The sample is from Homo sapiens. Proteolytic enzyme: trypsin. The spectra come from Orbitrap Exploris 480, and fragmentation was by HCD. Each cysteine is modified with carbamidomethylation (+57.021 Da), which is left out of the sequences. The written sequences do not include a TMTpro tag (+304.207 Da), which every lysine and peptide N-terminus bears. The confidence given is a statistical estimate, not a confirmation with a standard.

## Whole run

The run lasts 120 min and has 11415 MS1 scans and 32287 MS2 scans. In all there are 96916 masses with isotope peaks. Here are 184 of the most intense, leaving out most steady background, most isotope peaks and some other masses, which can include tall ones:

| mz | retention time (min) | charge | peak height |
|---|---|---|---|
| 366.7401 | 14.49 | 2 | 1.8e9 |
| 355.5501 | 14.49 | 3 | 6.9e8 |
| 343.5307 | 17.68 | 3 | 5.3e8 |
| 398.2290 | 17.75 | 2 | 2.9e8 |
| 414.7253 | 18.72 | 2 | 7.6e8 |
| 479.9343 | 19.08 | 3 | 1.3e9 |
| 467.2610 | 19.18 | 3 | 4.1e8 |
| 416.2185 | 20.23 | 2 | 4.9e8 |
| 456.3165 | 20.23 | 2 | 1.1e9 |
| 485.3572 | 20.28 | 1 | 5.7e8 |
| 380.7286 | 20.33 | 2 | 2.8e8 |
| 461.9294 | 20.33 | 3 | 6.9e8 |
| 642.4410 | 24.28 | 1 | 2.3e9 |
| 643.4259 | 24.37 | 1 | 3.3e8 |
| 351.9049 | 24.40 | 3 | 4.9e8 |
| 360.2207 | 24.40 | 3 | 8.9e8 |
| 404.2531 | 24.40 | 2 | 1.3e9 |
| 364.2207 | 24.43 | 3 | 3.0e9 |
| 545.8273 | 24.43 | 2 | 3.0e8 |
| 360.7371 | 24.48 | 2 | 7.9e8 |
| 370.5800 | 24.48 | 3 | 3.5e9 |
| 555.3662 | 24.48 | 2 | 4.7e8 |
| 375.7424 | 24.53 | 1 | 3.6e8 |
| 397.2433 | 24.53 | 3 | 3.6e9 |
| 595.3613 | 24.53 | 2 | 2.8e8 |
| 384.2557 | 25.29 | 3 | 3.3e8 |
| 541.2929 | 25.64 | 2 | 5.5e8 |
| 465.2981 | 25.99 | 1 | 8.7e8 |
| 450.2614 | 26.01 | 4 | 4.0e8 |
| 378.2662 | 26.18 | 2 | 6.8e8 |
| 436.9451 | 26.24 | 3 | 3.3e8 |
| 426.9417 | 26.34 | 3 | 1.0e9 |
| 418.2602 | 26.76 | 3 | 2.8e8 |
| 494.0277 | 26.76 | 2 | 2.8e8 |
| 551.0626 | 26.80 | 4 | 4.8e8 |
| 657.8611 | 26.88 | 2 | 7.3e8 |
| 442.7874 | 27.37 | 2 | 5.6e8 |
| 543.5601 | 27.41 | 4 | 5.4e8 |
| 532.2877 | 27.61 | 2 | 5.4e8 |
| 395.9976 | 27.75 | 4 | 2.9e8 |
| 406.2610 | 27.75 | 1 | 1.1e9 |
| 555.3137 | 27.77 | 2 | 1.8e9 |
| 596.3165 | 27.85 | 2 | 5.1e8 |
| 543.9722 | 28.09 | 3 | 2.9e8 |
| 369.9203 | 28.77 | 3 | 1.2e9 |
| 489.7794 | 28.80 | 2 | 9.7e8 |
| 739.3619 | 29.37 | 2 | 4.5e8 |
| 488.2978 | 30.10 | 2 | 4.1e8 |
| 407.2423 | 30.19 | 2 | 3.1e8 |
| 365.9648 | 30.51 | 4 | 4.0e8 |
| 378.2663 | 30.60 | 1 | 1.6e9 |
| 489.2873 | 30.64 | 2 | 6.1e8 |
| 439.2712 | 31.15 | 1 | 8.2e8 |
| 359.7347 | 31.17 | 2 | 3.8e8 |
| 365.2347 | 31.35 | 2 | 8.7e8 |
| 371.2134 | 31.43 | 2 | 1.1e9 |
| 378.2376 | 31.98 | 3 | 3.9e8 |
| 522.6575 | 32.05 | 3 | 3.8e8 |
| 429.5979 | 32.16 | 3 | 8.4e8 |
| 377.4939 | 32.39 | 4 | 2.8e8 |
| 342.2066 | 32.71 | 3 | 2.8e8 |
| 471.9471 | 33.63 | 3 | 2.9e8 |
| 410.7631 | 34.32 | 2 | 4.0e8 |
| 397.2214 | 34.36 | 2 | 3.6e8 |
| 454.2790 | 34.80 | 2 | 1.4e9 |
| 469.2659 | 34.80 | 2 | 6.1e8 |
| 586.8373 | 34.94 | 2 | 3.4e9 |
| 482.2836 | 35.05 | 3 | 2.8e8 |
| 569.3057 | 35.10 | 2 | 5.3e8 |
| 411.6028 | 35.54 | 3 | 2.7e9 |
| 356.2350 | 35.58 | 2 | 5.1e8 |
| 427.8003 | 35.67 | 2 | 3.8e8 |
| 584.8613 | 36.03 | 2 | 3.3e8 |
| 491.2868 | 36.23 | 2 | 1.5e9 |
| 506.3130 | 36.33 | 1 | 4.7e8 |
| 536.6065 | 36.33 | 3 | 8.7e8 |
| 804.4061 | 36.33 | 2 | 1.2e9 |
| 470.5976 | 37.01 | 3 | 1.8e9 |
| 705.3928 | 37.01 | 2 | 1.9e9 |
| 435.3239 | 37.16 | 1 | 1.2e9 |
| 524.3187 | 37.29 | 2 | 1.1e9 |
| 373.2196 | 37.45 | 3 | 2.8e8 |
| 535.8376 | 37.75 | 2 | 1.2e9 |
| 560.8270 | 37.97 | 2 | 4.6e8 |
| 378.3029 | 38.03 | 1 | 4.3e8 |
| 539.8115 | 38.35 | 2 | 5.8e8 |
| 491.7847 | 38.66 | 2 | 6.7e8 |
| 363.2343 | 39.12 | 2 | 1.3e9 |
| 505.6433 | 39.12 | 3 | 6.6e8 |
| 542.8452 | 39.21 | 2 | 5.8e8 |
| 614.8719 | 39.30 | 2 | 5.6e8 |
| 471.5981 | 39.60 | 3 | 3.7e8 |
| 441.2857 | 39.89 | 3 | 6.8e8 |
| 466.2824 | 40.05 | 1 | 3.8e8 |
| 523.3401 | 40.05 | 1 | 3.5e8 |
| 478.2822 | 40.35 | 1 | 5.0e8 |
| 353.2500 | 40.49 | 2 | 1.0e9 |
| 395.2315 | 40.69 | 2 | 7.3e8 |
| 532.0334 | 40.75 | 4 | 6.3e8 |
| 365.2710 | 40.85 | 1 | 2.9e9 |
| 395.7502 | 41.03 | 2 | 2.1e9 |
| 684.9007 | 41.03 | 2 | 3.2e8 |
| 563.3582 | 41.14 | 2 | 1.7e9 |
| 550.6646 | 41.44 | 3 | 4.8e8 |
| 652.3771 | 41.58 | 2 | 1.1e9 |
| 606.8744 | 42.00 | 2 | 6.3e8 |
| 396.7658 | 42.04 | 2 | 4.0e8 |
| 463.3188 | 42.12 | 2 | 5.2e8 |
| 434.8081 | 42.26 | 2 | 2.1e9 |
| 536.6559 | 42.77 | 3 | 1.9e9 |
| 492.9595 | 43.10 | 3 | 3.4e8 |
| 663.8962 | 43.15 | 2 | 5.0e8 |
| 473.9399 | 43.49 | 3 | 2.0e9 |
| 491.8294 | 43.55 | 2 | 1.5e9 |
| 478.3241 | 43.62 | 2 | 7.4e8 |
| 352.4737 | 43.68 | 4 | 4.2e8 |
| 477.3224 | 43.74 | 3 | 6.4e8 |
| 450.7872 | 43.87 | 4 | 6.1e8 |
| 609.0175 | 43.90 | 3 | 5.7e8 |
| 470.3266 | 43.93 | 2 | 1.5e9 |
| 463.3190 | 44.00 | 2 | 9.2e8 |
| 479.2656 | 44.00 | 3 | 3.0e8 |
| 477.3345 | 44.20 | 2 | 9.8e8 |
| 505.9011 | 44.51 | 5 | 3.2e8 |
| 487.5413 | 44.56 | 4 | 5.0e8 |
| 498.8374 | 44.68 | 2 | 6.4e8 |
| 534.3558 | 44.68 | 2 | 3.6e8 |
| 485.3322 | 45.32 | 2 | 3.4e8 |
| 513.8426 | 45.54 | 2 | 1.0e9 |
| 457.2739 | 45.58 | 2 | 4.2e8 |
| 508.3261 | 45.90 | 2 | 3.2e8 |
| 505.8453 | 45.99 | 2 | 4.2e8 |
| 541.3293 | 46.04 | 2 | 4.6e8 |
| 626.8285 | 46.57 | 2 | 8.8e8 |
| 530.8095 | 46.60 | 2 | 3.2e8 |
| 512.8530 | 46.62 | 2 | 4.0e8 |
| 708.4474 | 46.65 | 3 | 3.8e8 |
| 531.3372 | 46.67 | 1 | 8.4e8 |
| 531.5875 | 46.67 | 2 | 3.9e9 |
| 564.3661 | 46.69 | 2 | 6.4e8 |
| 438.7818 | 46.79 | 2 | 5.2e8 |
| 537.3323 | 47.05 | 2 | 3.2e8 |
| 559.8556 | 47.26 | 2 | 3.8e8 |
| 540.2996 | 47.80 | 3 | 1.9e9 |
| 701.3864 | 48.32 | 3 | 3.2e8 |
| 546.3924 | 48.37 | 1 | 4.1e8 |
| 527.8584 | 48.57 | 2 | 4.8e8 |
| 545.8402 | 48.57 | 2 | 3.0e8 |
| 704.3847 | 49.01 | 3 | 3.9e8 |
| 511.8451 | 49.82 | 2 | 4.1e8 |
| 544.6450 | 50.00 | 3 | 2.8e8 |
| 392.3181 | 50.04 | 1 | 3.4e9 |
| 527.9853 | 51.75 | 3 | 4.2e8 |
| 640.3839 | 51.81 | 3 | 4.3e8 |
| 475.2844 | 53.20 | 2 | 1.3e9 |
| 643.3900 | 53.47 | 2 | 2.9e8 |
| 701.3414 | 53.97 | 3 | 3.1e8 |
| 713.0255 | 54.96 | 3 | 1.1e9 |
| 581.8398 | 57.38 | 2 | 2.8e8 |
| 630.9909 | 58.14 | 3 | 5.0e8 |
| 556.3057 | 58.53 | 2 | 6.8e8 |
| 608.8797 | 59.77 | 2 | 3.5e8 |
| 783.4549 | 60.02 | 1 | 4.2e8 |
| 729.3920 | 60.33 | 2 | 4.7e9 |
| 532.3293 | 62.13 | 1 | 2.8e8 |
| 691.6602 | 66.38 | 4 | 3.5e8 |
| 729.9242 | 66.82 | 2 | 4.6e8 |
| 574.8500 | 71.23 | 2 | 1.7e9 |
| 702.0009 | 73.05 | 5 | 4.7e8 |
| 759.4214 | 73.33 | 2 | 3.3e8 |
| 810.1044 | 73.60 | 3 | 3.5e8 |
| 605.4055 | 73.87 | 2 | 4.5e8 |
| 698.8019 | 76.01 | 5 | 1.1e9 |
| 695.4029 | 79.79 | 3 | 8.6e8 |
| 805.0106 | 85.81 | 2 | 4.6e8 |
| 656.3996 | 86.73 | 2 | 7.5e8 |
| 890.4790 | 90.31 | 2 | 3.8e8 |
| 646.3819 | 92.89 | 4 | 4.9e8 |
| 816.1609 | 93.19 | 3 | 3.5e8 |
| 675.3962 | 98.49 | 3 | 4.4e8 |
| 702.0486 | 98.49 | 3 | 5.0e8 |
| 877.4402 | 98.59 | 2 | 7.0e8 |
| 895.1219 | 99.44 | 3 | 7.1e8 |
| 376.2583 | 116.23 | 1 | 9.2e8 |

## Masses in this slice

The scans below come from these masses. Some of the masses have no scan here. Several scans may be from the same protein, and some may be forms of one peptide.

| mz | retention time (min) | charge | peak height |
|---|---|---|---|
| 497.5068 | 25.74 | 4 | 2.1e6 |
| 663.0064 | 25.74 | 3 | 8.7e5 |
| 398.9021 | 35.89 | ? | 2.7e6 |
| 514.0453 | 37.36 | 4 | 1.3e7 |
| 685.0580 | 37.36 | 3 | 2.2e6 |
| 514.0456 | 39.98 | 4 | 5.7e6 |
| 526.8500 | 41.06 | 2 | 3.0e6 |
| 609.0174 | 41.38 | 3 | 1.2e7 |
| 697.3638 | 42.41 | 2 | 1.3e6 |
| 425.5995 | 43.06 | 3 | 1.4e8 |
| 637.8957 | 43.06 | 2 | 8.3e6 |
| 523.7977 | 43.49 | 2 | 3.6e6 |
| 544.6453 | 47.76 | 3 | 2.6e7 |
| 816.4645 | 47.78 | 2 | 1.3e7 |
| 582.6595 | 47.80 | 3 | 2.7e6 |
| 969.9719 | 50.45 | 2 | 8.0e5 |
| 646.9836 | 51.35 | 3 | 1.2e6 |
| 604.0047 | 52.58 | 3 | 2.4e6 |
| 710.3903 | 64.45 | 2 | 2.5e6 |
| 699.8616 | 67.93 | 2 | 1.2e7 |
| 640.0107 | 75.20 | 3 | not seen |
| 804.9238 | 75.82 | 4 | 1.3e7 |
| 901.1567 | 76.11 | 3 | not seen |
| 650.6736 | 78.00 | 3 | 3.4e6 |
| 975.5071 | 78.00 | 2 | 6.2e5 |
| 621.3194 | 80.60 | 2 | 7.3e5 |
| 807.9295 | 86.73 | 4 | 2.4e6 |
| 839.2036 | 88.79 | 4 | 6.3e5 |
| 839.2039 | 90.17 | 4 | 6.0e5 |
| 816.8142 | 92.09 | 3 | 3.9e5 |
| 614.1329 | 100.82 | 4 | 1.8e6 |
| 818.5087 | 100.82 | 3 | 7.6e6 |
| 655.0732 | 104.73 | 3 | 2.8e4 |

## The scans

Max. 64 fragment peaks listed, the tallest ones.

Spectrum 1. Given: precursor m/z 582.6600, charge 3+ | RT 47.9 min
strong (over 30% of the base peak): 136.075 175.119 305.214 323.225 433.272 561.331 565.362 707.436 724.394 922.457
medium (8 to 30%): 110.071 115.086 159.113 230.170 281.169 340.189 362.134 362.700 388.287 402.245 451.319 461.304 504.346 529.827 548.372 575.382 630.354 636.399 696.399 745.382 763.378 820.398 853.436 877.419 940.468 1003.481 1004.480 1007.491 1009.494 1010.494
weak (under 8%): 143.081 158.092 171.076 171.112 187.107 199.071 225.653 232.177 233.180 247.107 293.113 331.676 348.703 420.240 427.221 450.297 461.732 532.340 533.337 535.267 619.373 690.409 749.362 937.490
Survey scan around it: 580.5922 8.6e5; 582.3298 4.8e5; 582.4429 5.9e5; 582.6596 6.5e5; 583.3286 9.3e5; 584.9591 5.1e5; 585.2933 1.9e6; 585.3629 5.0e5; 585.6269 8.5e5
Suggested sequence: QQYESVAAKN
Match confidence: confident
Source protein: Vimentin (VIM, P08670)
Annotated peaks: {"y2": 565.36, "y3": 636.40, "y4": 707.44, "b1": 433.27, "b2": 561.33, "b3": 724.39, "b4": 853.44, "b5": 940.47, "y3-NH3": 619.37, "y4-NH3": 690.41, "b5-H2O": 922.46, "a2": 533.34, "a3": 696.40, "int. AA-CO": 115.09, "int. AA": 143.08, "int. SV-CO": 159.11, "int. VA": 171.11, "int. SV": 187.11, "int. YE": 293.11, "int. AK": 504.35, "int. AAK": 575.38, "imm Y": 136.08, "intact tag": 305.21}

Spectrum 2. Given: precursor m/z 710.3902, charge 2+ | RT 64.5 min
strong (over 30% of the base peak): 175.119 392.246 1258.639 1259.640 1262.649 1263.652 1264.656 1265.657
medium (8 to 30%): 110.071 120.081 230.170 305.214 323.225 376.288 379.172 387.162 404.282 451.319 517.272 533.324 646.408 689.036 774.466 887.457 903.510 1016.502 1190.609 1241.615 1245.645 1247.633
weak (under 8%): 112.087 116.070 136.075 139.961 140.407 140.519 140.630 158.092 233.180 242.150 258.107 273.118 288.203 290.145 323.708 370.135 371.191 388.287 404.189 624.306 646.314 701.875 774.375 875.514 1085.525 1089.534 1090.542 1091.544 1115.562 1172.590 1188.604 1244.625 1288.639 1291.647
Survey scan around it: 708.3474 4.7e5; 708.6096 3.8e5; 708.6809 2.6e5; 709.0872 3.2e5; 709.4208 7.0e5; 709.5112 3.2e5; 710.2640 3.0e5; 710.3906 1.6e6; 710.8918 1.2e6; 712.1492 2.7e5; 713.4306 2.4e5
Suggested sequence: VELQELNDR
Match confidence: confident
Source protein: Vimentin (VIM, P08670) (or a close relative)
Annotated peaks: {"y1": 175.12, "y2": 290.15, "y3": 404.19, "y4": 517.27, "y5": 646.31, "y6": 774.38, "y7": 887.46, "y8": 1016.50, "b1": 404.28, "b2": 533.32, "b3": 646.41, "b4": 774.47, "b5": 903.51, "y1-NH3": 158.09, "y2-NH3": 273.12, "y3-NH3": 387.16, "y6-NH3++": 379.17, "a1": 376.29, "a5": 875.51, "precursor-NH3++": 701.88, "int. ELQ": 371.19, "imm R-NH3": 112.09, "intact tag": 305.21}

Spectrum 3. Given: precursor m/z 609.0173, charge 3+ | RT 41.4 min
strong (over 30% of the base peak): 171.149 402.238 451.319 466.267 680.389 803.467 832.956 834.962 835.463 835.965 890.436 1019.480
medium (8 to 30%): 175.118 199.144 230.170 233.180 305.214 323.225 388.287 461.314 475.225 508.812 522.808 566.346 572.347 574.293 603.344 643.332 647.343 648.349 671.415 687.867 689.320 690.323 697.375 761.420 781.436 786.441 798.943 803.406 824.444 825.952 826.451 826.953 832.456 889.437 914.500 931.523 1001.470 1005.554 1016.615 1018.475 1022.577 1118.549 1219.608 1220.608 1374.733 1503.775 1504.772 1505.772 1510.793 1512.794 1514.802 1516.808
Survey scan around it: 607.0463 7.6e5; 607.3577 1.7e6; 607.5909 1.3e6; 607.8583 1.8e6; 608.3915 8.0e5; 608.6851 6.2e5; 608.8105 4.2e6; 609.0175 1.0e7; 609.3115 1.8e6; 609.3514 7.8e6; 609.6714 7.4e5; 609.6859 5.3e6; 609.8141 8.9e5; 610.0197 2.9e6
Suggested sequence: RQVDQLTNDK
Match confidence: confident
Source protein: Vimentin (VIM, P08670)
Annotated peaks: {"y1": 451.32, "y2": 566.35, "y3": 680.39, "y4": 781.44, "y6": 1022.58, "b1": 461.31, "b4": 803.47, "b4++": 402.24, "b5": 931.52, "b5++": 466.27, "b6++": 522.81, "b9": 1374.73, "b9++": 687.87, "y6-NH3": 1005.55, "b2-NH3": 572.35, "b3-NH3": 671.42, "b4-NH3": 786.44, "b5-NH3": 914.50, "precursor-NH3+++": 603.34, "intact tag": 305.21}

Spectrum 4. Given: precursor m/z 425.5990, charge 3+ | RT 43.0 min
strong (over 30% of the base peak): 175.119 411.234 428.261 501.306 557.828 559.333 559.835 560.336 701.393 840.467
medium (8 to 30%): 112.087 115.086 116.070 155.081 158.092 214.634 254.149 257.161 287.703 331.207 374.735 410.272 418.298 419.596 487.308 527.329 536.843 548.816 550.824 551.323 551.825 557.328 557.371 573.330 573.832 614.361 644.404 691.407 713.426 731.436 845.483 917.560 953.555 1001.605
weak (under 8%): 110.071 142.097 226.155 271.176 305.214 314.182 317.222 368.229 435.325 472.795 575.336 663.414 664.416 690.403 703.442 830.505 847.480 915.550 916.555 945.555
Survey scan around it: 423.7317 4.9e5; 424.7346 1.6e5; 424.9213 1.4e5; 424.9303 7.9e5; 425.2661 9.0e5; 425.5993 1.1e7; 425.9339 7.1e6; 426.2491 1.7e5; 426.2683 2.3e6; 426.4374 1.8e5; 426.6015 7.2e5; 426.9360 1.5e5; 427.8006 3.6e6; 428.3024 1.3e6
Suggested sequence: LRSSVPGVR
Match confidence: confident
Source protein: Vimentin (VIM, P08670)
Annotated peaks: {"y1": 175.12, "y3": 331.21, "y4": 428.26, "y4++": 214.63, "y5": 527.33, "y6": 614.36, "y7": 701.39, "b1": 418.30, "b2++": 287.70, "b4++": 374.74, "b6++": 472.80, "b7": 1001.61, "b7++": 501.31, "y1-NH3": 158.09, "y2-NH3": 257.16, "y3-NH3": 314.18, "y4-NH3": 411.23, "y8-NH3": 840.47, "b2-NH3": 557.37, "b3-NH3": 644.40, "b4-NH3": 731.44, "b5-NH3": 830.51, "precursor-H2O+++": 419.60, "int. PG": 155.08, "int. VPG": 254.15, "imm R-NH3": 112.09, "intact tag": 305.21}

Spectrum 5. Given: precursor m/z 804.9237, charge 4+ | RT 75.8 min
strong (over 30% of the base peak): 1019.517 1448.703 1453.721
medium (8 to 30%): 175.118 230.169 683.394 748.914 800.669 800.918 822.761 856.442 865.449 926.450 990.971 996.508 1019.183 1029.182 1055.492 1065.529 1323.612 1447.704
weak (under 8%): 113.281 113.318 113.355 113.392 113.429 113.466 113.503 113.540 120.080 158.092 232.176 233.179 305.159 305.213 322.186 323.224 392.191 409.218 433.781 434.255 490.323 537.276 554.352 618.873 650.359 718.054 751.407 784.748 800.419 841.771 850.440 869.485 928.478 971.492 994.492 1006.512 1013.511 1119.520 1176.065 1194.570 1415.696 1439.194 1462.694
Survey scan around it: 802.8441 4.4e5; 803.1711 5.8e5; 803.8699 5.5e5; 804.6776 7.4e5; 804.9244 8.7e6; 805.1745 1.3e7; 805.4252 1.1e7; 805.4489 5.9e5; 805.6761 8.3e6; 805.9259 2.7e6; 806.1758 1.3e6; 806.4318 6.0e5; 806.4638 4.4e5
Suggested sequence: EKLQEEMLQREEAENTLQSFR
Match confidence: confident
Source protein: Vimentin (VIM, P08670)
Annotated peaks: {"y1": 175.12, "y2": 322.19, "y3": 409.22, "y4": 537.28, "y5": 650.36, "y6": 751.41, "y7": 865.45, "y8": 994.49, "y9": 1065.53, "y10": 1194.57, "y11": 1323.61, "y15++": 926.45, "y16++": 990.97, "y17++": 1055.49, "y18++": 1119.52, "y19++": 1176.07, "y20+++": 928.48, "b1": 434.26, "b2++": 433.78, "b3++": 490.32, "b4++": 554.35, "b5++": 618.87, "b6++": 683.39, "b7++": 748.91, "b9++": 869.49, "b12+++": 718.05, "b14+++": 784.75, "b15+++": 822.76, "b16+++": 856.44, "y1-NH3": 158.09, "y2-NH3": 305.16, "y3-NH3": 392.19, "y12-NH3": 1462.69, "precursor-H2O++++": 800.42, "precursor-NH3++++": 800.67, "imm F": 120.08, "intact tag": 305.21, "precursor-NH3++++ M+1": 800.92}

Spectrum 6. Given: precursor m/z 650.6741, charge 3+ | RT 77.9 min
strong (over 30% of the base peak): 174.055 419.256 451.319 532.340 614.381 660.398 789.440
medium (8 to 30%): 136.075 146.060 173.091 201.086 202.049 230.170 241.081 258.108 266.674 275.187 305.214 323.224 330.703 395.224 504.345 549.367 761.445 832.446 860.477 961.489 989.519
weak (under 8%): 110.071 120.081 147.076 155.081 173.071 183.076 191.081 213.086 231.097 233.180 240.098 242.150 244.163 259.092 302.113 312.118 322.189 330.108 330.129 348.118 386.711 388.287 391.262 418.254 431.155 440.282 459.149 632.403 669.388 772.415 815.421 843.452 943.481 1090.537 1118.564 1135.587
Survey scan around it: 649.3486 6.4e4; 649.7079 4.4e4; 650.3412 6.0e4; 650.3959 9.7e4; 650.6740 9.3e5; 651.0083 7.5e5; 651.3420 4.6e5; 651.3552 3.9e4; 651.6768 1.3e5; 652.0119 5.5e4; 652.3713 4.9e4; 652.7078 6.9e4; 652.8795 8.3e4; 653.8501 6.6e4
Suggested sequence: NLQEAEEW[Dioxidation]YK
Match confidence: fairly confident
Source protein: Vimentin (VIM, P08670) (or a close relative)
Annotated peaks: {"y1": 451.32, "y2": 614.38, "y3": 832.45, "y4": 961.49, "y5": 1090.54, "b1": 419.26, "b2": 532.34, "b3": 660.40, "b4": 789.44, "b5": 860.48, "b6": 989.52, "b7": 1118.56, "y3-NH3": 815.42, "y4-H2O": 943.48, "b4-NH3": 772.42, "b5-NH3": 843.45, "a1": 391.26, "a2": 504.35, "a3": 632.40, "a4": 761.45, "int. EA-CO": 173.09, "int. EA-H2O": 183.08, "int. EA": 201.09, "int. EE-CO": 231.10, "int. QE-H2O": 240.10, "int. EE-H2O": 241.08, "int. LQ": 242.15, "int. QE": 258.11, "int. EE": 259.09, "int. EAE-H2O": 312.12, "int. EW[Dioxidation]-H2O": 330.11, "int. EAE": 330.13, "int. EW[Dioxidation]": 348.12, "imm Y": 136.08, "intact tag": 305.21}

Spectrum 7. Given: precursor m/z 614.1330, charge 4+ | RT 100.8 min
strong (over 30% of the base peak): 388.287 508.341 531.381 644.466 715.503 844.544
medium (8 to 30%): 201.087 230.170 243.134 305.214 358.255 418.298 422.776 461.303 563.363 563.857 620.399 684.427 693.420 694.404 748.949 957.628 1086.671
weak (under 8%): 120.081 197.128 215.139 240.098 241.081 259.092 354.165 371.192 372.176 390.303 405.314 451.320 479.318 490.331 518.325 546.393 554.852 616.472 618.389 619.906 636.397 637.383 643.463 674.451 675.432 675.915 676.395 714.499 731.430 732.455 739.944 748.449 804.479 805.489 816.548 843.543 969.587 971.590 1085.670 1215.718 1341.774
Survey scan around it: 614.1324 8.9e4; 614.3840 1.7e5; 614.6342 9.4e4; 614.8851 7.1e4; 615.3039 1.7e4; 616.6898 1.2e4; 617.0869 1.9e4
Suggested sequence: ILLAELEQ[Deamidated]LKGQGK
Match confidence: fairly confident
Close rivals: ILLAELEQLKGQ[Deamidated]GK [doubtful]
The doubt is over which residue is modified.
Source protein: Vimentin (VIM, P08670)
Annotated peaks (first sequence): {"y1": 451.32, "y2": 508.34, "y3": 636.40, "y4": 693.42, "y5++": 563.36, "y6++": 619.91, "y7++": 684.43, "y8++": 748.95, "y9++": 805.49, "b1": 418.30, "b2": 531.38, "b3": 644.47, "b4": 715.50, "b5": 844.54, "b6": 957.63, "b7": 1086.67, "b8": 1215.72, "y2-H2O": 490.33, "y3-H2O": 618.39, "y4-NH3": 676.40, "y5-NH3++": 554.85, "y7-NH3++": 675.92, "y8-H2O++": 739.94, "a1": 390.30, "a3": 616.47, "a5": 816.55, "int. AE": 201.09, "int. EL-CO": 215.14, "int. EQ[Deamidated]-H2O": 241.08, "int. EL": 243.13, "int. EQ[Deamidated]": 259.09, "int. ELE-H2O": 354.17, "int. ELE": 372.18, "int. LK": 546.39, "int. Q[Deamidated]LK": 675.43, "int. Q[Deamidated]LKG": 732.46, "int. EQ[Deamidated]LK": 804.48, "intact tag": 305.21}

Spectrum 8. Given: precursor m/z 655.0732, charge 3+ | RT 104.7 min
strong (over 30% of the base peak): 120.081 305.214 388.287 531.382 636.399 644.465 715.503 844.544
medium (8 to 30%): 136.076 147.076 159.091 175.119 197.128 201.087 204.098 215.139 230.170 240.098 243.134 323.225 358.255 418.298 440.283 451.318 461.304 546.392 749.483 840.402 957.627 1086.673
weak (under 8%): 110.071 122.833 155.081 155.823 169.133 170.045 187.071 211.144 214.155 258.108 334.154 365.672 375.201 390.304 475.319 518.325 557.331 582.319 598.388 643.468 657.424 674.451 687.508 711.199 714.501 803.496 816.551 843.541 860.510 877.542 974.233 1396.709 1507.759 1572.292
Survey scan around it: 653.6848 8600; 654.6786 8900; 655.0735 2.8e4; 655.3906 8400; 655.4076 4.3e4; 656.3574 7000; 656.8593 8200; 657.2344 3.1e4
Against scan 7, the neutral mass is about 490.31 Da lighter. Recurring here: scan 7's b1, b2, b3, b4, b5, b6 and b7.
Suggested sequence: ILLAELEQLKGQ
Match confidence: confident
Source protein: Vimentin (VIM, P08670)
Annotated peaks: {"y1": 147.08, "y2": 204.10, "y3": 636.40, "y4": 749.48, "y5": 877.54, "b1": 418.30, "b2": 531.38, "b3": 644.47, "b4": 715.50, "b5": 844.54, "b6": 957.63, "b7": 1086.67, "y2-NH3": 187.07, "y5-NH3": 860.51, "a1": 390.30, "a4": 687.51, "a5": 816.55, "int. AE": 201.09, "int. EL-CO": 215.14, "int. EQ-H2O": 240.10, "int. EL": 243.13, "int. EQ": 258.11, "int. LK": 546.39, "int. QLK": 674.45, "int. EQLK": 803.50, "intact tag": 305.21}

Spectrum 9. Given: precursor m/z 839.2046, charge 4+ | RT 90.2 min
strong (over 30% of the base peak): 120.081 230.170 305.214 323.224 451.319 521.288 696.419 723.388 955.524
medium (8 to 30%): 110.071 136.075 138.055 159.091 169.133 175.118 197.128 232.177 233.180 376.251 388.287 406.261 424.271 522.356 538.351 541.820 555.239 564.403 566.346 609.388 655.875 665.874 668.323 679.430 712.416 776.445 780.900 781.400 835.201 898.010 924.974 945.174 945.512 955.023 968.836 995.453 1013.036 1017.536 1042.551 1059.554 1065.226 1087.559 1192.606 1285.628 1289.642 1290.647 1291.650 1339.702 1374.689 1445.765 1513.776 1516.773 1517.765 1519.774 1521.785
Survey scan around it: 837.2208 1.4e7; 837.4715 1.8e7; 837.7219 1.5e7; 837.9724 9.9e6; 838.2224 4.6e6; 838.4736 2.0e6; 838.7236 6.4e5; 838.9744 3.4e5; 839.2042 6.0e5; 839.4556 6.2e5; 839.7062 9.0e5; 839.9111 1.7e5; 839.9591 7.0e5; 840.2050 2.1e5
Suggested sequence: TN[Deamidated]EKVELQELN[Deamidated]DRFANYIDK
Match confidence: confident
Source protein: Vimentin (VIM, P08670)
Annotated peaks: {"y1": 451.32, "y2": 566.35, "y3": 679.43, "y8++": 665.87, "y9": 1445.77, "y9++": 723.39, "y10++": 780.90, "y18+++": 945.17, "b1": 406.26, "b2": 521.29, "b4++": 541.82, "b6++": 655.88, "b7++": 712.42, "b8++": 776.45, "b11++": 955.02, "imm F": 120.08, "imm Y": 136.08, "intact tag": 305.21, "y10++ M+1": 781.40, "y18+++ M+1": 945.51, "b11++ M+1": 955.52}

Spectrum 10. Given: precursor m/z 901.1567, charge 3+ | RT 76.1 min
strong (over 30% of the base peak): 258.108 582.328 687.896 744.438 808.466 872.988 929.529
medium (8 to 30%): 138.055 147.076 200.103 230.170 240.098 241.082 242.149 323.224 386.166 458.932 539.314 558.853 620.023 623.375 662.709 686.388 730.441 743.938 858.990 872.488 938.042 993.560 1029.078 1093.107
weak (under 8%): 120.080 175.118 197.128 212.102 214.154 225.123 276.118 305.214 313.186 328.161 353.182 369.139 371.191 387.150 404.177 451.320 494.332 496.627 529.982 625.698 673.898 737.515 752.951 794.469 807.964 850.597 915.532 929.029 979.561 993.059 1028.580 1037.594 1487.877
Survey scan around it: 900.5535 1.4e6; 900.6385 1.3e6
Suggested sequence: KLHEEEIQELQAQIQEQ
Match confidence: confident
Source protein: Vimentin (VIM, P08670)
Annotated peaks: {"y1": 147.08, "y2": 276.12, "y3": 404.18, "b1": 737.52, "b2": 850.60, "b3++": 494.33, "b4++": 558.85, "b5++": 623.38, "b6++": 687.90, "b7": 1487.88, "b7++": 744.44, "b8++": 808.47, "b9++": 872.99, "b10++": 929.53, "b11++": 993.56, "b12++": 1029.08, "b13++": 1093.11, "y2-H2O": 258.11, "y3-H2O": 386.17, "y3-NH3": 387.15, "int. QA": 200.10, "int. IQ-CO": 214.15, "int. IQ": 242.15, "int. LQA": 313.19, "int. QAQ": 328.16, "int. EIQ-H2O": 353.18, "int. EIQ": 371.19, "intact tag": 305.21}

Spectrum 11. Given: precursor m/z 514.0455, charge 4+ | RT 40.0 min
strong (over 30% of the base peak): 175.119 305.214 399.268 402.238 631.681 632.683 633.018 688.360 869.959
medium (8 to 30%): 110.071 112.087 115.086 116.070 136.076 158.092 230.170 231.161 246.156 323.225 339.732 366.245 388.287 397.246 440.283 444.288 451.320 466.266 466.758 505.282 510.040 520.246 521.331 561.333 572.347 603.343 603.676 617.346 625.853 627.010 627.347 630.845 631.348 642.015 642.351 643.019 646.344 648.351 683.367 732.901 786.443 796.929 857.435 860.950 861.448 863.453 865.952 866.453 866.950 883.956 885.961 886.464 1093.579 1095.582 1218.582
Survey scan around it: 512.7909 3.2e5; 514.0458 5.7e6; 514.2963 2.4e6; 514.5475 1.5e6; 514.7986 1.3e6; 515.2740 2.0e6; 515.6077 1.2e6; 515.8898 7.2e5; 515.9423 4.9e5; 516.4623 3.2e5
Suggested sequence: RQVDQLTN[Deamidated]DKAR
Match confidence: leaning
Close rivals: RQVDQ[Deamidated]LTNDKAR [doubtful]
The doubt is over which residue is modified.
Source protein: Vimentin (VIM, P08670)
Annotated peaks (first sequence): {"y1": 175.12, "y2": 246.16, "y3++": 339.73, "y4++": 397.25, "y6++": 505.28, "y8++": 625.85, "y9++": 683.37, "y10++": 732.90, "y11++": 796.93, "b1++": 231.16, "b4++": 402.24, "b5++": 466.27, "b8++": 630.85, "b9++": 688.36, "b10+++": 603.34, "y1-NH3": 158.09, "y8-NH3++": 617.35, "b2-NH3": 572.35, "b4-NH3": 786.44, "imm R-NH3": 112.09, "intact tag": 305.21, "b10+++ M+1": 603.68, "b8++ M+1": 631.35}

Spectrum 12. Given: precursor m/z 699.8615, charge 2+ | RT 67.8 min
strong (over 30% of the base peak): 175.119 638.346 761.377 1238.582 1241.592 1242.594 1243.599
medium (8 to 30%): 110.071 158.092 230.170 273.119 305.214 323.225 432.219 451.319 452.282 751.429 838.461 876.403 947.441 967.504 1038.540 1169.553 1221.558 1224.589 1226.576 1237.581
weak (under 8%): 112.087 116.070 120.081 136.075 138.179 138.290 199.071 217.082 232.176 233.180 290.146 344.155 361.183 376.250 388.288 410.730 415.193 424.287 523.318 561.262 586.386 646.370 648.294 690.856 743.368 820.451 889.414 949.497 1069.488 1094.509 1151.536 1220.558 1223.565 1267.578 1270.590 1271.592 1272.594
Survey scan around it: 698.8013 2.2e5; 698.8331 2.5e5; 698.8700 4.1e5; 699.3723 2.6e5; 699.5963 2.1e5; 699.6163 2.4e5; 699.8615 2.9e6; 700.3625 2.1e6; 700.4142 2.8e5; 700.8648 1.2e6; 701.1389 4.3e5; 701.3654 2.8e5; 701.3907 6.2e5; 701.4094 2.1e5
Suggested sequence: FADLSEAAN[Deamidated]R
Match confidence: confident
Source protein: Vimentin (VIM, P08670)
Annotated peaks: {"y1": 175.12, "y2": 290.15, "y3": 361.18, "y4": 432.22, "y5": 561.26, "y6": 648.29, "y7": 761.38, "y8": 876.40, "y9": 947.44, "b1": 452.28, "b2": 523.32, "b3": 638.35, "b4": 751.43, "b5": 838.46, "b6": 967.50, "b7": 1038.54, "y1-NH3": 158.09, "y2-NH3": 273.12, "y3-NH3": 344.16, "y4-NH3": 415.19, "y7-H2O": 743.37, "b5-H2O": 820.45, "b6-H2O": 949.50, "a1": 424.29, "precursor-H2O++": 690.86, "int. SE-H2O": 199.07, "int. SE": 217.08, "imm R-NH3": 112.09, "imm F": 120.08, "intact tag": 305.21}

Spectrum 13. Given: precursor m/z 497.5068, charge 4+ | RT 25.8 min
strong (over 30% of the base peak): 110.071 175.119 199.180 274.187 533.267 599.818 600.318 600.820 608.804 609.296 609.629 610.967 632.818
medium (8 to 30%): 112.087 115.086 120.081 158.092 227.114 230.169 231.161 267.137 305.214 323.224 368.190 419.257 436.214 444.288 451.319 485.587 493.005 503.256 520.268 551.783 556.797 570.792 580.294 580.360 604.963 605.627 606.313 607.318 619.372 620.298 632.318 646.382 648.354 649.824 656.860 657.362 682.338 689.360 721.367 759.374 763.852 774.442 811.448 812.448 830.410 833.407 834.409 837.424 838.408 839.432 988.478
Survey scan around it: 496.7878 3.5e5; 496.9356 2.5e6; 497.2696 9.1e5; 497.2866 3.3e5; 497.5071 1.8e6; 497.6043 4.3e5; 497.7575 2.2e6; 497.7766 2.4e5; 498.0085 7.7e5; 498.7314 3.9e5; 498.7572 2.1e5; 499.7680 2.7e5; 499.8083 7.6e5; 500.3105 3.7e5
Suggested sequence: RM[Dioxidation]FGGPGTASRPSSSR
Match confidence: fairly confident
Source protein: Vimentin (VIM, P08670)
Annotated peaks: {"y1": 175.12, "y4": 436.21, "y5": 533.27, "y5++": 267.14, "y10++": 503.26, "y11++": 551.78, "y11+++": 368.19, "y12++": 580.29, "y13++": 608.80, "y14++": 682.34, "y15++": 763.85, "b1++": 231.16, "b7++": 520.27, "b8++": 570.79, "b9++": 606.31, "b10++": 649.82, "b11+++": 485.59, "y1-NH3": 158.09, "y7-NH3": 759.37, "y8-NH3": 830.41, "y10-NH3": 988.48, "b2-NH3": 607.32, "precursor-H2O++++": 493.01, "imm R-NH3": 112.09, "imm F": 120.08, "intact tag": 305.21}

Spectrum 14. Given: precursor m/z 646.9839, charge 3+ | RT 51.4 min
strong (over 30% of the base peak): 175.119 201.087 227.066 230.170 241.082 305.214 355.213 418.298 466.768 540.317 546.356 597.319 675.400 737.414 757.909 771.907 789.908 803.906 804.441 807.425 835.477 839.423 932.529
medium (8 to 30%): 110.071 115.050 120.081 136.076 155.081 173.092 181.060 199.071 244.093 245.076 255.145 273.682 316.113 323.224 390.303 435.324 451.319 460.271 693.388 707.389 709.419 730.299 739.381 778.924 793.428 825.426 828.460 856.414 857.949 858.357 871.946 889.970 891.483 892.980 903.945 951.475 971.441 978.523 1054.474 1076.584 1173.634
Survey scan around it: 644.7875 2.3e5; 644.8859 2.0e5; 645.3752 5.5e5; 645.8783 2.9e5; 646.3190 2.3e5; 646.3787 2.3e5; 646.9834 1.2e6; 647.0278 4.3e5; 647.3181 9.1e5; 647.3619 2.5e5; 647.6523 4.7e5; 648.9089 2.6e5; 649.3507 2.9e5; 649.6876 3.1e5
Suggested sequence: LQEEM[Oxidation]LQREEAEN
Match confidence: confident
Source protein: Vimentin (VIM, P08670)
Annotated peaks: {"b1": 418.30, "b2": 546.36, "b3": 675.40, "b4": 804.44, "b5": 951.48, "b9++": 739.38, "b10++": 803.91, "b11++": 839.42, "b12++": 903.95, "y1-H2O": 115.05, "y2-H2O": 244.09, "y2-NH3": 245.08, "y3-NH3": 316.11, "y6-NH3": 730.30, "y7-NH3": 858.36, "y8-NH3": 971.44, "a1": 390.30, "intact tag": 305.21}

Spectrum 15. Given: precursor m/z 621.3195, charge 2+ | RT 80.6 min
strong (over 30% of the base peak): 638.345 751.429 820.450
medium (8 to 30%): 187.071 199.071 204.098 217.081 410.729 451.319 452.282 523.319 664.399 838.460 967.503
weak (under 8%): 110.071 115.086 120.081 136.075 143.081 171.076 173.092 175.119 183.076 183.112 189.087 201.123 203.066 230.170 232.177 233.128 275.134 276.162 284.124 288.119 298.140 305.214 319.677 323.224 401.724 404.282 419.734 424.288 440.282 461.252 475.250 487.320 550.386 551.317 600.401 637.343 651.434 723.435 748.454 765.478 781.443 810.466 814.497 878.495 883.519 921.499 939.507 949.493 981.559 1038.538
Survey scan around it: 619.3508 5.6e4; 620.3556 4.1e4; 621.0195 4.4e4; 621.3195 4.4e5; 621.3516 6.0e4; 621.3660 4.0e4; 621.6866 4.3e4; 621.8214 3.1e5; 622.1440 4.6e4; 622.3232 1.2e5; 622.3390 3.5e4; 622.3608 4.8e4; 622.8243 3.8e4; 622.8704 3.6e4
Compared with scan 12, this peptide measures about 157.08 Da lighter. Recurring here: scan 12's b1, b2, b3, b4, b5, b6 and b7. Moved by the same mass: scan 12's y3 to 204.10 (y2 here), y4 to 275.13 (y3 here).
Suggested sequence: FADLSEAAN
Match confidence: confident
Source protein: Vimentin (VIM, P08670)
Annotated peaks: {"y2": 204.10, "y3": 275.13, "b1": 452.28, "b2": 523.32, "b3": 638.35, "b4": 751.43, "b5": 838.46, "b6": 967.50, "b7": 1038.54, "y2-NH3": 187.07, "b5-H2O": 820.45, "b6-H2O": 949.49, "a1": 424.29, "a4": 723.44, "a5": 810.47, "a6": 939.51, "int. AA-CO": 115.09, "int. AA": 143.08, "int. LS-H2O": 183.11, "int. SE-CO": 189.09, "int. SE-H2O": 199.07, "int. LS": 201.12, "int. SE": 217.08, "int. SEA": 288.12, "imm F": 120.08, "intact tag": 305.21}

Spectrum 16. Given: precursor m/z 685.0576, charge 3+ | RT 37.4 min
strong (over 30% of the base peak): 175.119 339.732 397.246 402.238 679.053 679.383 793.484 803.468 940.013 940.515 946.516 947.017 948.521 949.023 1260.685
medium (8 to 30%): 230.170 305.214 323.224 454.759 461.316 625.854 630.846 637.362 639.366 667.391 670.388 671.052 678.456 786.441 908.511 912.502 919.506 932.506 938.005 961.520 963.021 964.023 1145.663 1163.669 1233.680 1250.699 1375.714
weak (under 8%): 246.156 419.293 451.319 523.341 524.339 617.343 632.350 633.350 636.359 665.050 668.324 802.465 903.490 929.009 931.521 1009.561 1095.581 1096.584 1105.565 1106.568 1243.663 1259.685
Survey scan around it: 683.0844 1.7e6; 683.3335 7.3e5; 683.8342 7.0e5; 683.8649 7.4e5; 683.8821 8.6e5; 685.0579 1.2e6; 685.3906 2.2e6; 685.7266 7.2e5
Relative to scan 3, the neutral mass is about 228.12 Da heavier. Recurring here: that scan's b1, b4, b4++ and b5. Moved by the same mass: that scan's y3 to 908.51 (y5 here), y4 to 1009.56 (y6 here), y6 to 1250.70 (y8 here).
Suggested sequence: RQVDQLTN[Deamidated]DKAR
Match confidence: confident
Source protein: Vimentin (VIM, P08670)
Annotated peaks: {"y1": 175.12, "y2": 246.16, "y3": 678.46, "y3++": 339.73, "y4": 793.48, "y4++": 397.25, "y5": 908.51, "y5++": 454.76, "y6": 1009.56, "y8": 1250.70, "y8++": 625.85, "b1": 461.32, "b4": 803.47, "b4++": 402.24, "b5": 931.52, "b7": 1145.66, "b8": 1260.69, "b8++": 630.85, "b9": 1375.71, "y8-NH3": 1233.68, "y8-NH3++": 617.34, "b4-NH3": 786.44, "b8-NH3": 1243.66, "precursor-H2O+++": 679.05, "precursor-NH3+++": 679.38, "intact tag": 305.21}

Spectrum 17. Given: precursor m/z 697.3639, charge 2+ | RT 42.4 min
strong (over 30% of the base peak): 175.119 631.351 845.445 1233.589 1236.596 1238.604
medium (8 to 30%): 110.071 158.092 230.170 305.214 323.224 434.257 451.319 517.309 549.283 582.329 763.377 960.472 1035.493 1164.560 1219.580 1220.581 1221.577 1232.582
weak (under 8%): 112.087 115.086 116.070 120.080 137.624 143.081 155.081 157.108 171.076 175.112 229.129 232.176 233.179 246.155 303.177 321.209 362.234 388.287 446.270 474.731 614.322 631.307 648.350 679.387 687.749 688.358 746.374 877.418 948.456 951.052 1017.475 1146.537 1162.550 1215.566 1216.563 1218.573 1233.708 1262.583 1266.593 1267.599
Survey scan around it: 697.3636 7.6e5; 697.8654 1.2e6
Suggested sequence: Q[Deamidated]DVDNASLAR
Match confidence: confident
Source protein: Vimentin (VIM, P08670)
Annotated peaks: {"y1": 175.12, "y2": 246.16, "y4": 446.27, "y5": 517.31, "y6": 631.35, "y7": 746.37, "y8": 845.45, "y9": 960.47, "b1": 434.26, "b2": 549.28, "b3": 648.35, "b4": 763.38, "b5": 877.42, "b6": 948.46, "b7": 1035.49, "y1-H2O": 157.11, "y1-NH3": 158.09, "y2-NH3": 229.13, "y6-NH3": 614.32, "b7-H2O": 1017.48, "precursor-H2O++": 688.36, "imm R-NH3": 112.09, "intact tag": 305.21}

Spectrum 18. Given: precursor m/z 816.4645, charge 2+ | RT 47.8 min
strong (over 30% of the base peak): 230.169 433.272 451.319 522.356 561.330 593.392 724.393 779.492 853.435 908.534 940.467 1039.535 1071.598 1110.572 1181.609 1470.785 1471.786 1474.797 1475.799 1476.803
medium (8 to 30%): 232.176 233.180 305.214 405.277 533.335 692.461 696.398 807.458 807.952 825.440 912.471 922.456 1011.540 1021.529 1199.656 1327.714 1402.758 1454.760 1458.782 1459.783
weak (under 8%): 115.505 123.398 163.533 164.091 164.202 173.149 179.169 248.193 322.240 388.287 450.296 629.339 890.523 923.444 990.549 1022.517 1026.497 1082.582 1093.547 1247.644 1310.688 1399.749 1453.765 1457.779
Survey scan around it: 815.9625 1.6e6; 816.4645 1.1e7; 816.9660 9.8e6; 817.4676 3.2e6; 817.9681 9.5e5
Against scan 1, this peptide measures about 114.04 Da lighter. Shared peaks include that scan's b1, b2, b3, b4 and b5. Shifted by that mass: scan 1's y2 to 451.32 (y1 here), y3 to 522.36 (y2 here), y4 to 593.39 (y3 here).
Suggested sequence: QQYESVAAK
Match confidence: confident
Source protein: Vimentin (VIM, P08670)
Annotated peaks: {"y1": 451.32, "y2": 522.36, "y3": 593.39, "y4": 692.46, "y5": 779.49, "y6": 908.53, "y7": 1071.60, "y8": 1199.66, "b1": 433.27, "b2": 561.33, "b3": 724.39, "b4": 853.44, "b5": 940.47, "b6": 1039.54, "b7": 1110.57, "b8": 1181.61, "y6-H2O": 890.52, "b5-H2O": 922.46, "b5-NH3": 923.44, "b6-H2O": 1021.53, "b6-NH3": 1022.52, "b7-NH3": 1093.55, "a1": 405.28, "a2": 533.34, "a3": 696.40, "a4": 825.44, "a5": 912.47, "a6": 1011.54, "a7": 1082.58, "precursor-H2O++": 807.46, "precursor-NH3++": 807.95, "intact tag": 305.21}

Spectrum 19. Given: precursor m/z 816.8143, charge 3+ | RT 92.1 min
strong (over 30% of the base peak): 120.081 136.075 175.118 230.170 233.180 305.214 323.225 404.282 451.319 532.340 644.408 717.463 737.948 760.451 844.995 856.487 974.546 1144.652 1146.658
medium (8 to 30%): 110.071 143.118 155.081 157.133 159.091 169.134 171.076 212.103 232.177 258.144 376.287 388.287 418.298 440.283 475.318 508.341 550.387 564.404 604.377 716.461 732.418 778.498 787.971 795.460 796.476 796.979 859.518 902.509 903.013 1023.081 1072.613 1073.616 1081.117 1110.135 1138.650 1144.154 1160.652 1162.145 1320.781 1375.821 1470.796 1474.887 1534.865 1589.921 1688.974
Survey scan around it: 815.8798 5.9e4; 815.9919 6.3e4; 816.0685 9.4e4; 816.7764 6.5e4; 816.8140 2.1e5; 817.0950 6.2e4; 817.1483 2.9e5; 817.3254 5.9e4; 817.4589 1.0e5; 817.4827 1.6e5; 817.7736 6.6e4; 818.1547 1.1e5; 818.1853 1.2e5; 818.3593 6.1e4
Suggested sequence: VQIDVDVSKPDLTAALR
Match confidence: confident
Source protein: Vimentin (VIM, P08670)
Annotated peaks: {"y1": 175.12, "y6": 644.41, "y8": 856.49, "y10": 1375.82, "y11": 1474.89, "y11++": 737.95, "y12": 1589.92, "y12++": 795.46, "y13": 1688.97, "y13++": 845.00, "y14++": 902.51, "y16++": 1023.08, "b1": 404.28, "b2": 532.34, "b4": 760.45, "b5": 859.52, "b6": 974.55, "b7": 1073.62, "b8": 1160.65, "b9++": 796.98, "b11++": 903.01, "b15++": 1081.12, "b9-H2O++": 787.97, "b15-NH3++": 1072.61, "a1": 376.29, "int. VSKP": 716.46, "int. SKPD": 732.42, "intact tag": 305.21}

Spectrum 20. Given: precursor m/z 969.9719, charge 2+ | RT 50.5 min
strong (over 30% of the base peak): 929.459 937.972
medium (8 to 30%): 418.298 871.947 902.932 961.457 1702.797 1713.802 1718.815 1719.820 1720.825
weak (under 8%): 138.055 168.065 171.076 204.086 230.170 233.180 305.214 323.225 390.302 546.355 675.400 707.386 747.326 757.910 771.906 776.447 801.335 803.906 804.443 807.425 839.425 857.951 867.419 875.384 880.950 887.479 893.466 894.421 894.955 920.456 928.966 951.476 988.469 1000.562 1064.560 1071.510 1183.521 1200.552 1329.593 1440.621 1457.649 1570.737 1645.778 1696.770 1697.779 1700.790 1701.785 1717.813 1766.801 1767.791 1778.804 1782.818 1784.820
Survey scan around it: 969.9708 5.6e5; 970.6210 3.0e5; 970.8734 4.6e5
The same neutral mass as scan 14, at another charge. The peaks in common include scan 14's b1, b2, b3, b4, b5, b10++ and b11++.
Suggested sequence: LQEEM[Oxidation]LQREEAEN
Match confidence: fairly confident
Source protein: Vimentin (VIM, P08670)
Annotated peaks: {"y6": 747.33, "y7": 875.38, "y8": 988.47, "b1": 418.30, "b2": 546.36, "b3": 675.40, "b4": 804.44, "b5": 951.48, "b6": 1064.56, "b10++": 803.91, "b11++": 839.43, "y9-CH4SO": 1071.51, "y10-CH4SO": 1200.55, "y11-CH4SO": 1329.59, "y12-CH4SO": 1457.65, "b5-CH4SO": 887.48, "b6-CH4SO": 1000.56, "a1": 390.30, "a4": 776.45, "precursor-CH4SO++": 937.97, "precursor-NH3++": 961.46, "intact tag": 305.21}

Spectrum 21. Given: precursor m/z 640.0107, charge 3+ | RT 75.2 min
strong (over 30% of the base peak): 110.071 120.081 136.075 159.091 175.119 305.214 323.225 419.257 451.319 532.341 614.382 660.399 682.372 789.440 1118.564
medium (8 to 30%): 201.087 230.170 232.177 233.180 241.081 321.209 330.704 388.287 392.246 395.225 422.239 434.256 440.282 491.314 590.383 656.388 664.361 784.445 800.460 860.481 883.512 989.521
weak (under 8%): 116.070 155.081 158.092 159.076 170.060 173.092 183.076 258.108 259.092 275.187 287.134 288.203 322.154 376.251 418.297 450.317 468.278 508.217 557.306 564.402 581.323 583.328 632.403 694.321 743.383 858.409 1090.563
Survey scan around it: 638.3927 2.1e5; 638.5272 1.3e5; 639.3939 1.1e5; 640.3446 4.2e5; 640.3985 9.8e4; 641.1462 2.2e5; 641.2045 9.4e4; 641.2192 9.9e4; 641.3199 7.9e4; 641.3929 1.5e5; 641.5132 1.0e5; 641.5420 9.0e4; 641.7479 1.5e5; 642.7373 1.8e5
Relative to scan 6, this peptide measures about 31.99 Da lighter. Shared peaks include scan 6's b2, b3, b4, b5, b6, b7, y1 and y2. Shifted by that mass: scan 6's y3 to 800.46.
Suggested sequence: NLQEAEEWYK
Match confidence: confident
Source protein: Vimentin (VIM, P08670) (or a close relative)
Annotated peaks: {"y1": 451.32, "y2": 614.38, "y3": 800.46, "b1": 419.26, "b2": 532.34, "b3": 660.40, "b4": 789.44, "b5": 860.48, "b6": 989.52, "b7": 1118.56, "a3": 632.40, "a7": 1090.56, "int. EA-CO": 173.09, "int. EA-H2O": 183.08, "int. EA": 201.09, "int. EE-H2O": 241.08, "int. QE": 258.11, "int. EE": 259.09, "imm Y": 136.08, "imm W": 159.09, "intact tag": 305.21}

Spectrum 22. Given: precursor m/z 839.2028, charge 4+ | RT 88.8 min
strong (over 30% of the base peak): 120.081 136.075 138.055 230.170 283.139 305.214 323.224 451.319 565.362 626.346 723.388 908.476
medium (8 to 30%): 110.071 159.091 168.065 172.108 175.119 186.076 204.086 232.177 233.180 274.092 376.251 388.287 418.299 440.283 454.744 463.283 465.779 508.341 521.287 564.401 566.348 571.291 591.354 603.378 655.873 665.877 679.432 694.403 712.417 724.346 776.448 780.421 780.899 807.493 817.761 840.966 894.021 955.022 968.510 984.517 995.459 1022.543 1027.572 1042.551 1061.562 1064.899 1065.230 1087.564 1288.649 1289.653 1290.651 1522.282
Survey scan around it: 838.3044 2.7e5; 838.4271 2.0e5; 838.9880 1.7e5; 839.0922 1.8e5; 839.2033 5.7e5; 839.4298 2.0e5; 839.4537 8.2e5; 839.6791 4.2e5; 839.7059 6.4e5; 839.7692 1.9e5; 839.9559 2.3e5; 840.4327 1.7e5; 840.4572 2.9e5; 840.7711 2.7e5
The same precursor as scan 9. Recurring here: that scan's b8++, b11++, y1, y2, y3, y8++, y9++ and y10++.
Suggested sequence: TN[Deamidated]EKVELQELN[Deamidated]DRFANYIDK
Match confidence: confident
Source protein: Vimentin (VIM, P08670)
Annotated peaks: {"y1": 451.32, "y2": 566.35, "y3": 679.43, "y6": 1027.57, "y8++": 665.88, "y9++": 723.39, "y10++": 780.90, "y14++": 1022.54, "b2": 521.29, "b5++": 591.35, "b6++": 655.87, "b7++": 712.42, "b8++": 776.45, "b9++": 840.97, "b11++": 955.02, "b19+++": 968.51, "imm F": 120.08, "imm Y": 136.08, "intact tag": 305.21}

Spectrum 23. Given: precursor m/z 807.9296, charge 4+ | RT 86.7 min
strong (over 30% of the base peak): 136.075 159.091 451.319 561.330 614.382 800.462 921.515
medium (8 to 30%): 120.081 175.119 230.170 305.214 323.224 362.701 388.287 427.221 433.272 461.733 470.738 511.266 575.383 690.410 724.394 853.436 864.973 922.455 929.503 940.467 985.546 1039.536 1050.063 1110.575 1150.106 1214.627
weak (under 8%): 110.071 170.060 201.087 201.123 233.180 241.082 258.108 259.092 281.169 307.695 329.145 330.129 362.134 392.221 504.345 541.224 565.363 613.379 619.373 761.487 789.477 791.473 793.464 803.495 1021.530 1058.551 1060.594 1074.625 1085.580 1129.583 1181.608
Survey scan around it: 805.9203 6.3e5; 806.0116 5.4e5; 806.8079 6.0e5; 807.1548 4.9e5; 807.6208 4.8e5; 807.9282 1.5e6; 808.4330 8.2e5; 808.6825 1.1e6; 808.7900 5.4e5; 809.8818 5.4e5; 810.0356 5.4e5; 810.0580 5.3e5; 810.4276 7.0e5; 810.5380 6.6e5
Suggested sequence: QQYESVAAKN[Deamidated]LQEAEEWYK isolated at M+1
Match confidence: fairly confident
Source protein: Vimentin (VIM, P08670)
Annotated peaks: {"y1": 451.32, "y2": 614.38, "y2++": 307.70, "y3": 800.46, "y4": 929.50, "y5": 1058.55, "y6": 1129.58, "b1": 433.27, "b2": 561.33, "b3": 724.39, "b4": 853.44, "b5": 940.47, "b6": 1039.54, "b7": 1110.58, "b8": 1181.61, "b10++": 864.97, "b11++": 921.52, "b12++": 985.55, "b13++": 1050.06, "b14++": 1085.58, "b15++": 1150.11, "b16++": 1214.63, "y3-NH3++": 392.22, "b5-H2O": 922.46, "b6-H2O": 1021.53, "int. EA": 201.09, "int. EE-H2O": 241.08, "int. QE": 258.11, "int. EE": 259.09, "int. QEA": 329.15, "int. EAE": 330.13, "int. AK": 504.35, "int. AAK": 575.38, "int. AKN[Deamidated]": 619.37, "int. AAKN[Deamidated]": 690.41, "int. KN[Deamidated]LQ": 789.48, "imm Y": 136.08, "imm W": 159.09, "intact tag": 305.21}

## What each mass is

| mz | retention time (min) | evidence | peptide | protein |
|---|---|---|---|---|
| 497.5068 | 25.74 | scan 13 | RM[Dioxidation]FGGPGTASRPSSSR | VIM |
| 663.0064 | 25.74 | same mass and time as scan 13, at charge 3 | RM[Dioxidation]FGGPGTASRPSSSR | VIM |
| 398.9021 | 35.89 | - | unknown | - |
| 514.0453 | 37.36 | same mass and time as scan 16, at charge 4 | RQVDQLTN[Deamidated]DKAR | VIM |
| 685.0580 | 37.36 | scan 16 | RQVDQLTN[Deamidated]DKAR | VIM |
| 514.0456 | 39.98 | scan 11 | RQVDQLTN[Deamidated]DKAR (site uncertain) | VIM |
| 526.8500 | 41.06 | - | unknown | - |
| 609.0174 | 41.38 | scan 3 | RQVDQLTNDK | VIM |
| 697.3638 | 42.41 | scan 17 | Q[Deamidated]DVDNASLAR | VIM |
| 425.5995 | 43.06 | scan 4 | LRSSVPGVR | VIM |
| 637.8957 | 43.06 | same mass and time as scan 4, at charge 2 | LRSSVPGVR | VIM |
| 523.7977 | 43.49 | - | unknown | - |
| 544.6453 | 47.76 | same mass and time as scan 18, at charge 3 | QQYESVAAK | VIM |
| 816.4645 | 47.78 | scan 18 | QQYESVAAK | VIM |
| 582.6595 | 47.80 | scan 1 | QQYESVAAKN | VIM |
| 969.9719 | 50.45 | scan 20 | LQEEM[Oxidation]LQREEAEN | VIM |
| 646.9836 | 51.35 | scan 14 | LQEEM[Oxidation]LQREEAEN | VIM |
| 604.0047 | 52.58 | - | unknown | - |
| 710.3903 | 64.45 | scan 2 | VELQELNDR | VIM (or a close relative) |
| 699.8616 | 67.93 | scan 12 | FADLSEAAN[Deamidated]R | VIM |
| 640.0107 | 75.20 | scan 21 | NLQEAEEWYK | VIM (or a close relative) |
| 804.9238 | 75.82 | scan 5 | EKLQEEMLQREEAENTLQSFR | VIM |
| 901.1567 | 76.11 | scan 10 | KLHEEEIQELQAQIQEQ | VIM |
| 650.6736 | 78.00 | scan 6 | NLQEAEEW[Dioxidation]YK | VIM (or a close relative) |
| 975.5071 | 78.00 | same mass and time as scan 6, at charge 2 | NLQEAEEW[Dioxidation]YK | VIM (or a close relative) |
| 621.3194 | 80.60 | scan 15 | FADLSEAAN | VIM |
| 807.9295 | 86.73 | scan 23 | QQYESVAAKN[Deamidated]LQEAEEWYK isolated at M+1 | VIM |
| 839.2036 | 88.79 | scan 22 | TN[Deamidated]EKVELQELN[Deamidated]DRFANYIDK | VIM |
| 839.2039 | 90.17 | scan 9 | TN[Deamidated]EKVELQELN[Deamidated]DRFANYIDK | VIM |
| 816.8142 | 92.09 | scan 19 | VQIDVDVSKPDLTAALR | VIM |
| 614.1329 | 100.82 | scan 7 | ILLAELEQ[Deamidated]LKGQGK (site uncertain) | VIM |
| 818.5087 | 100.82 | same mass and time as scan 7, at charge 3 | ILLAELEQ[Deamidated]LKGQGK (site uncertain) | VIM |
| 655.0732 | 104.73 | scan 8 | ILLAELEQLKGQ | VIM |

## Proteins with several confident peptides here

- Scans 1, 2, 3, 4, 5, 6, 7, 8, 9, 10, 11, 12, 13, 14, 15, 16, 17, 18, 19, 20, 21, 22 and 23: 19 peptides of Vimentin (VIM, P08670). These scans cover residues 13-28, 70-78, 101-120, 130-143, 159-170, 187-217, 236-252, 254-270, 274-292 and 295-304 of its 466 residues. 2 of the peptides could also come from a close relative.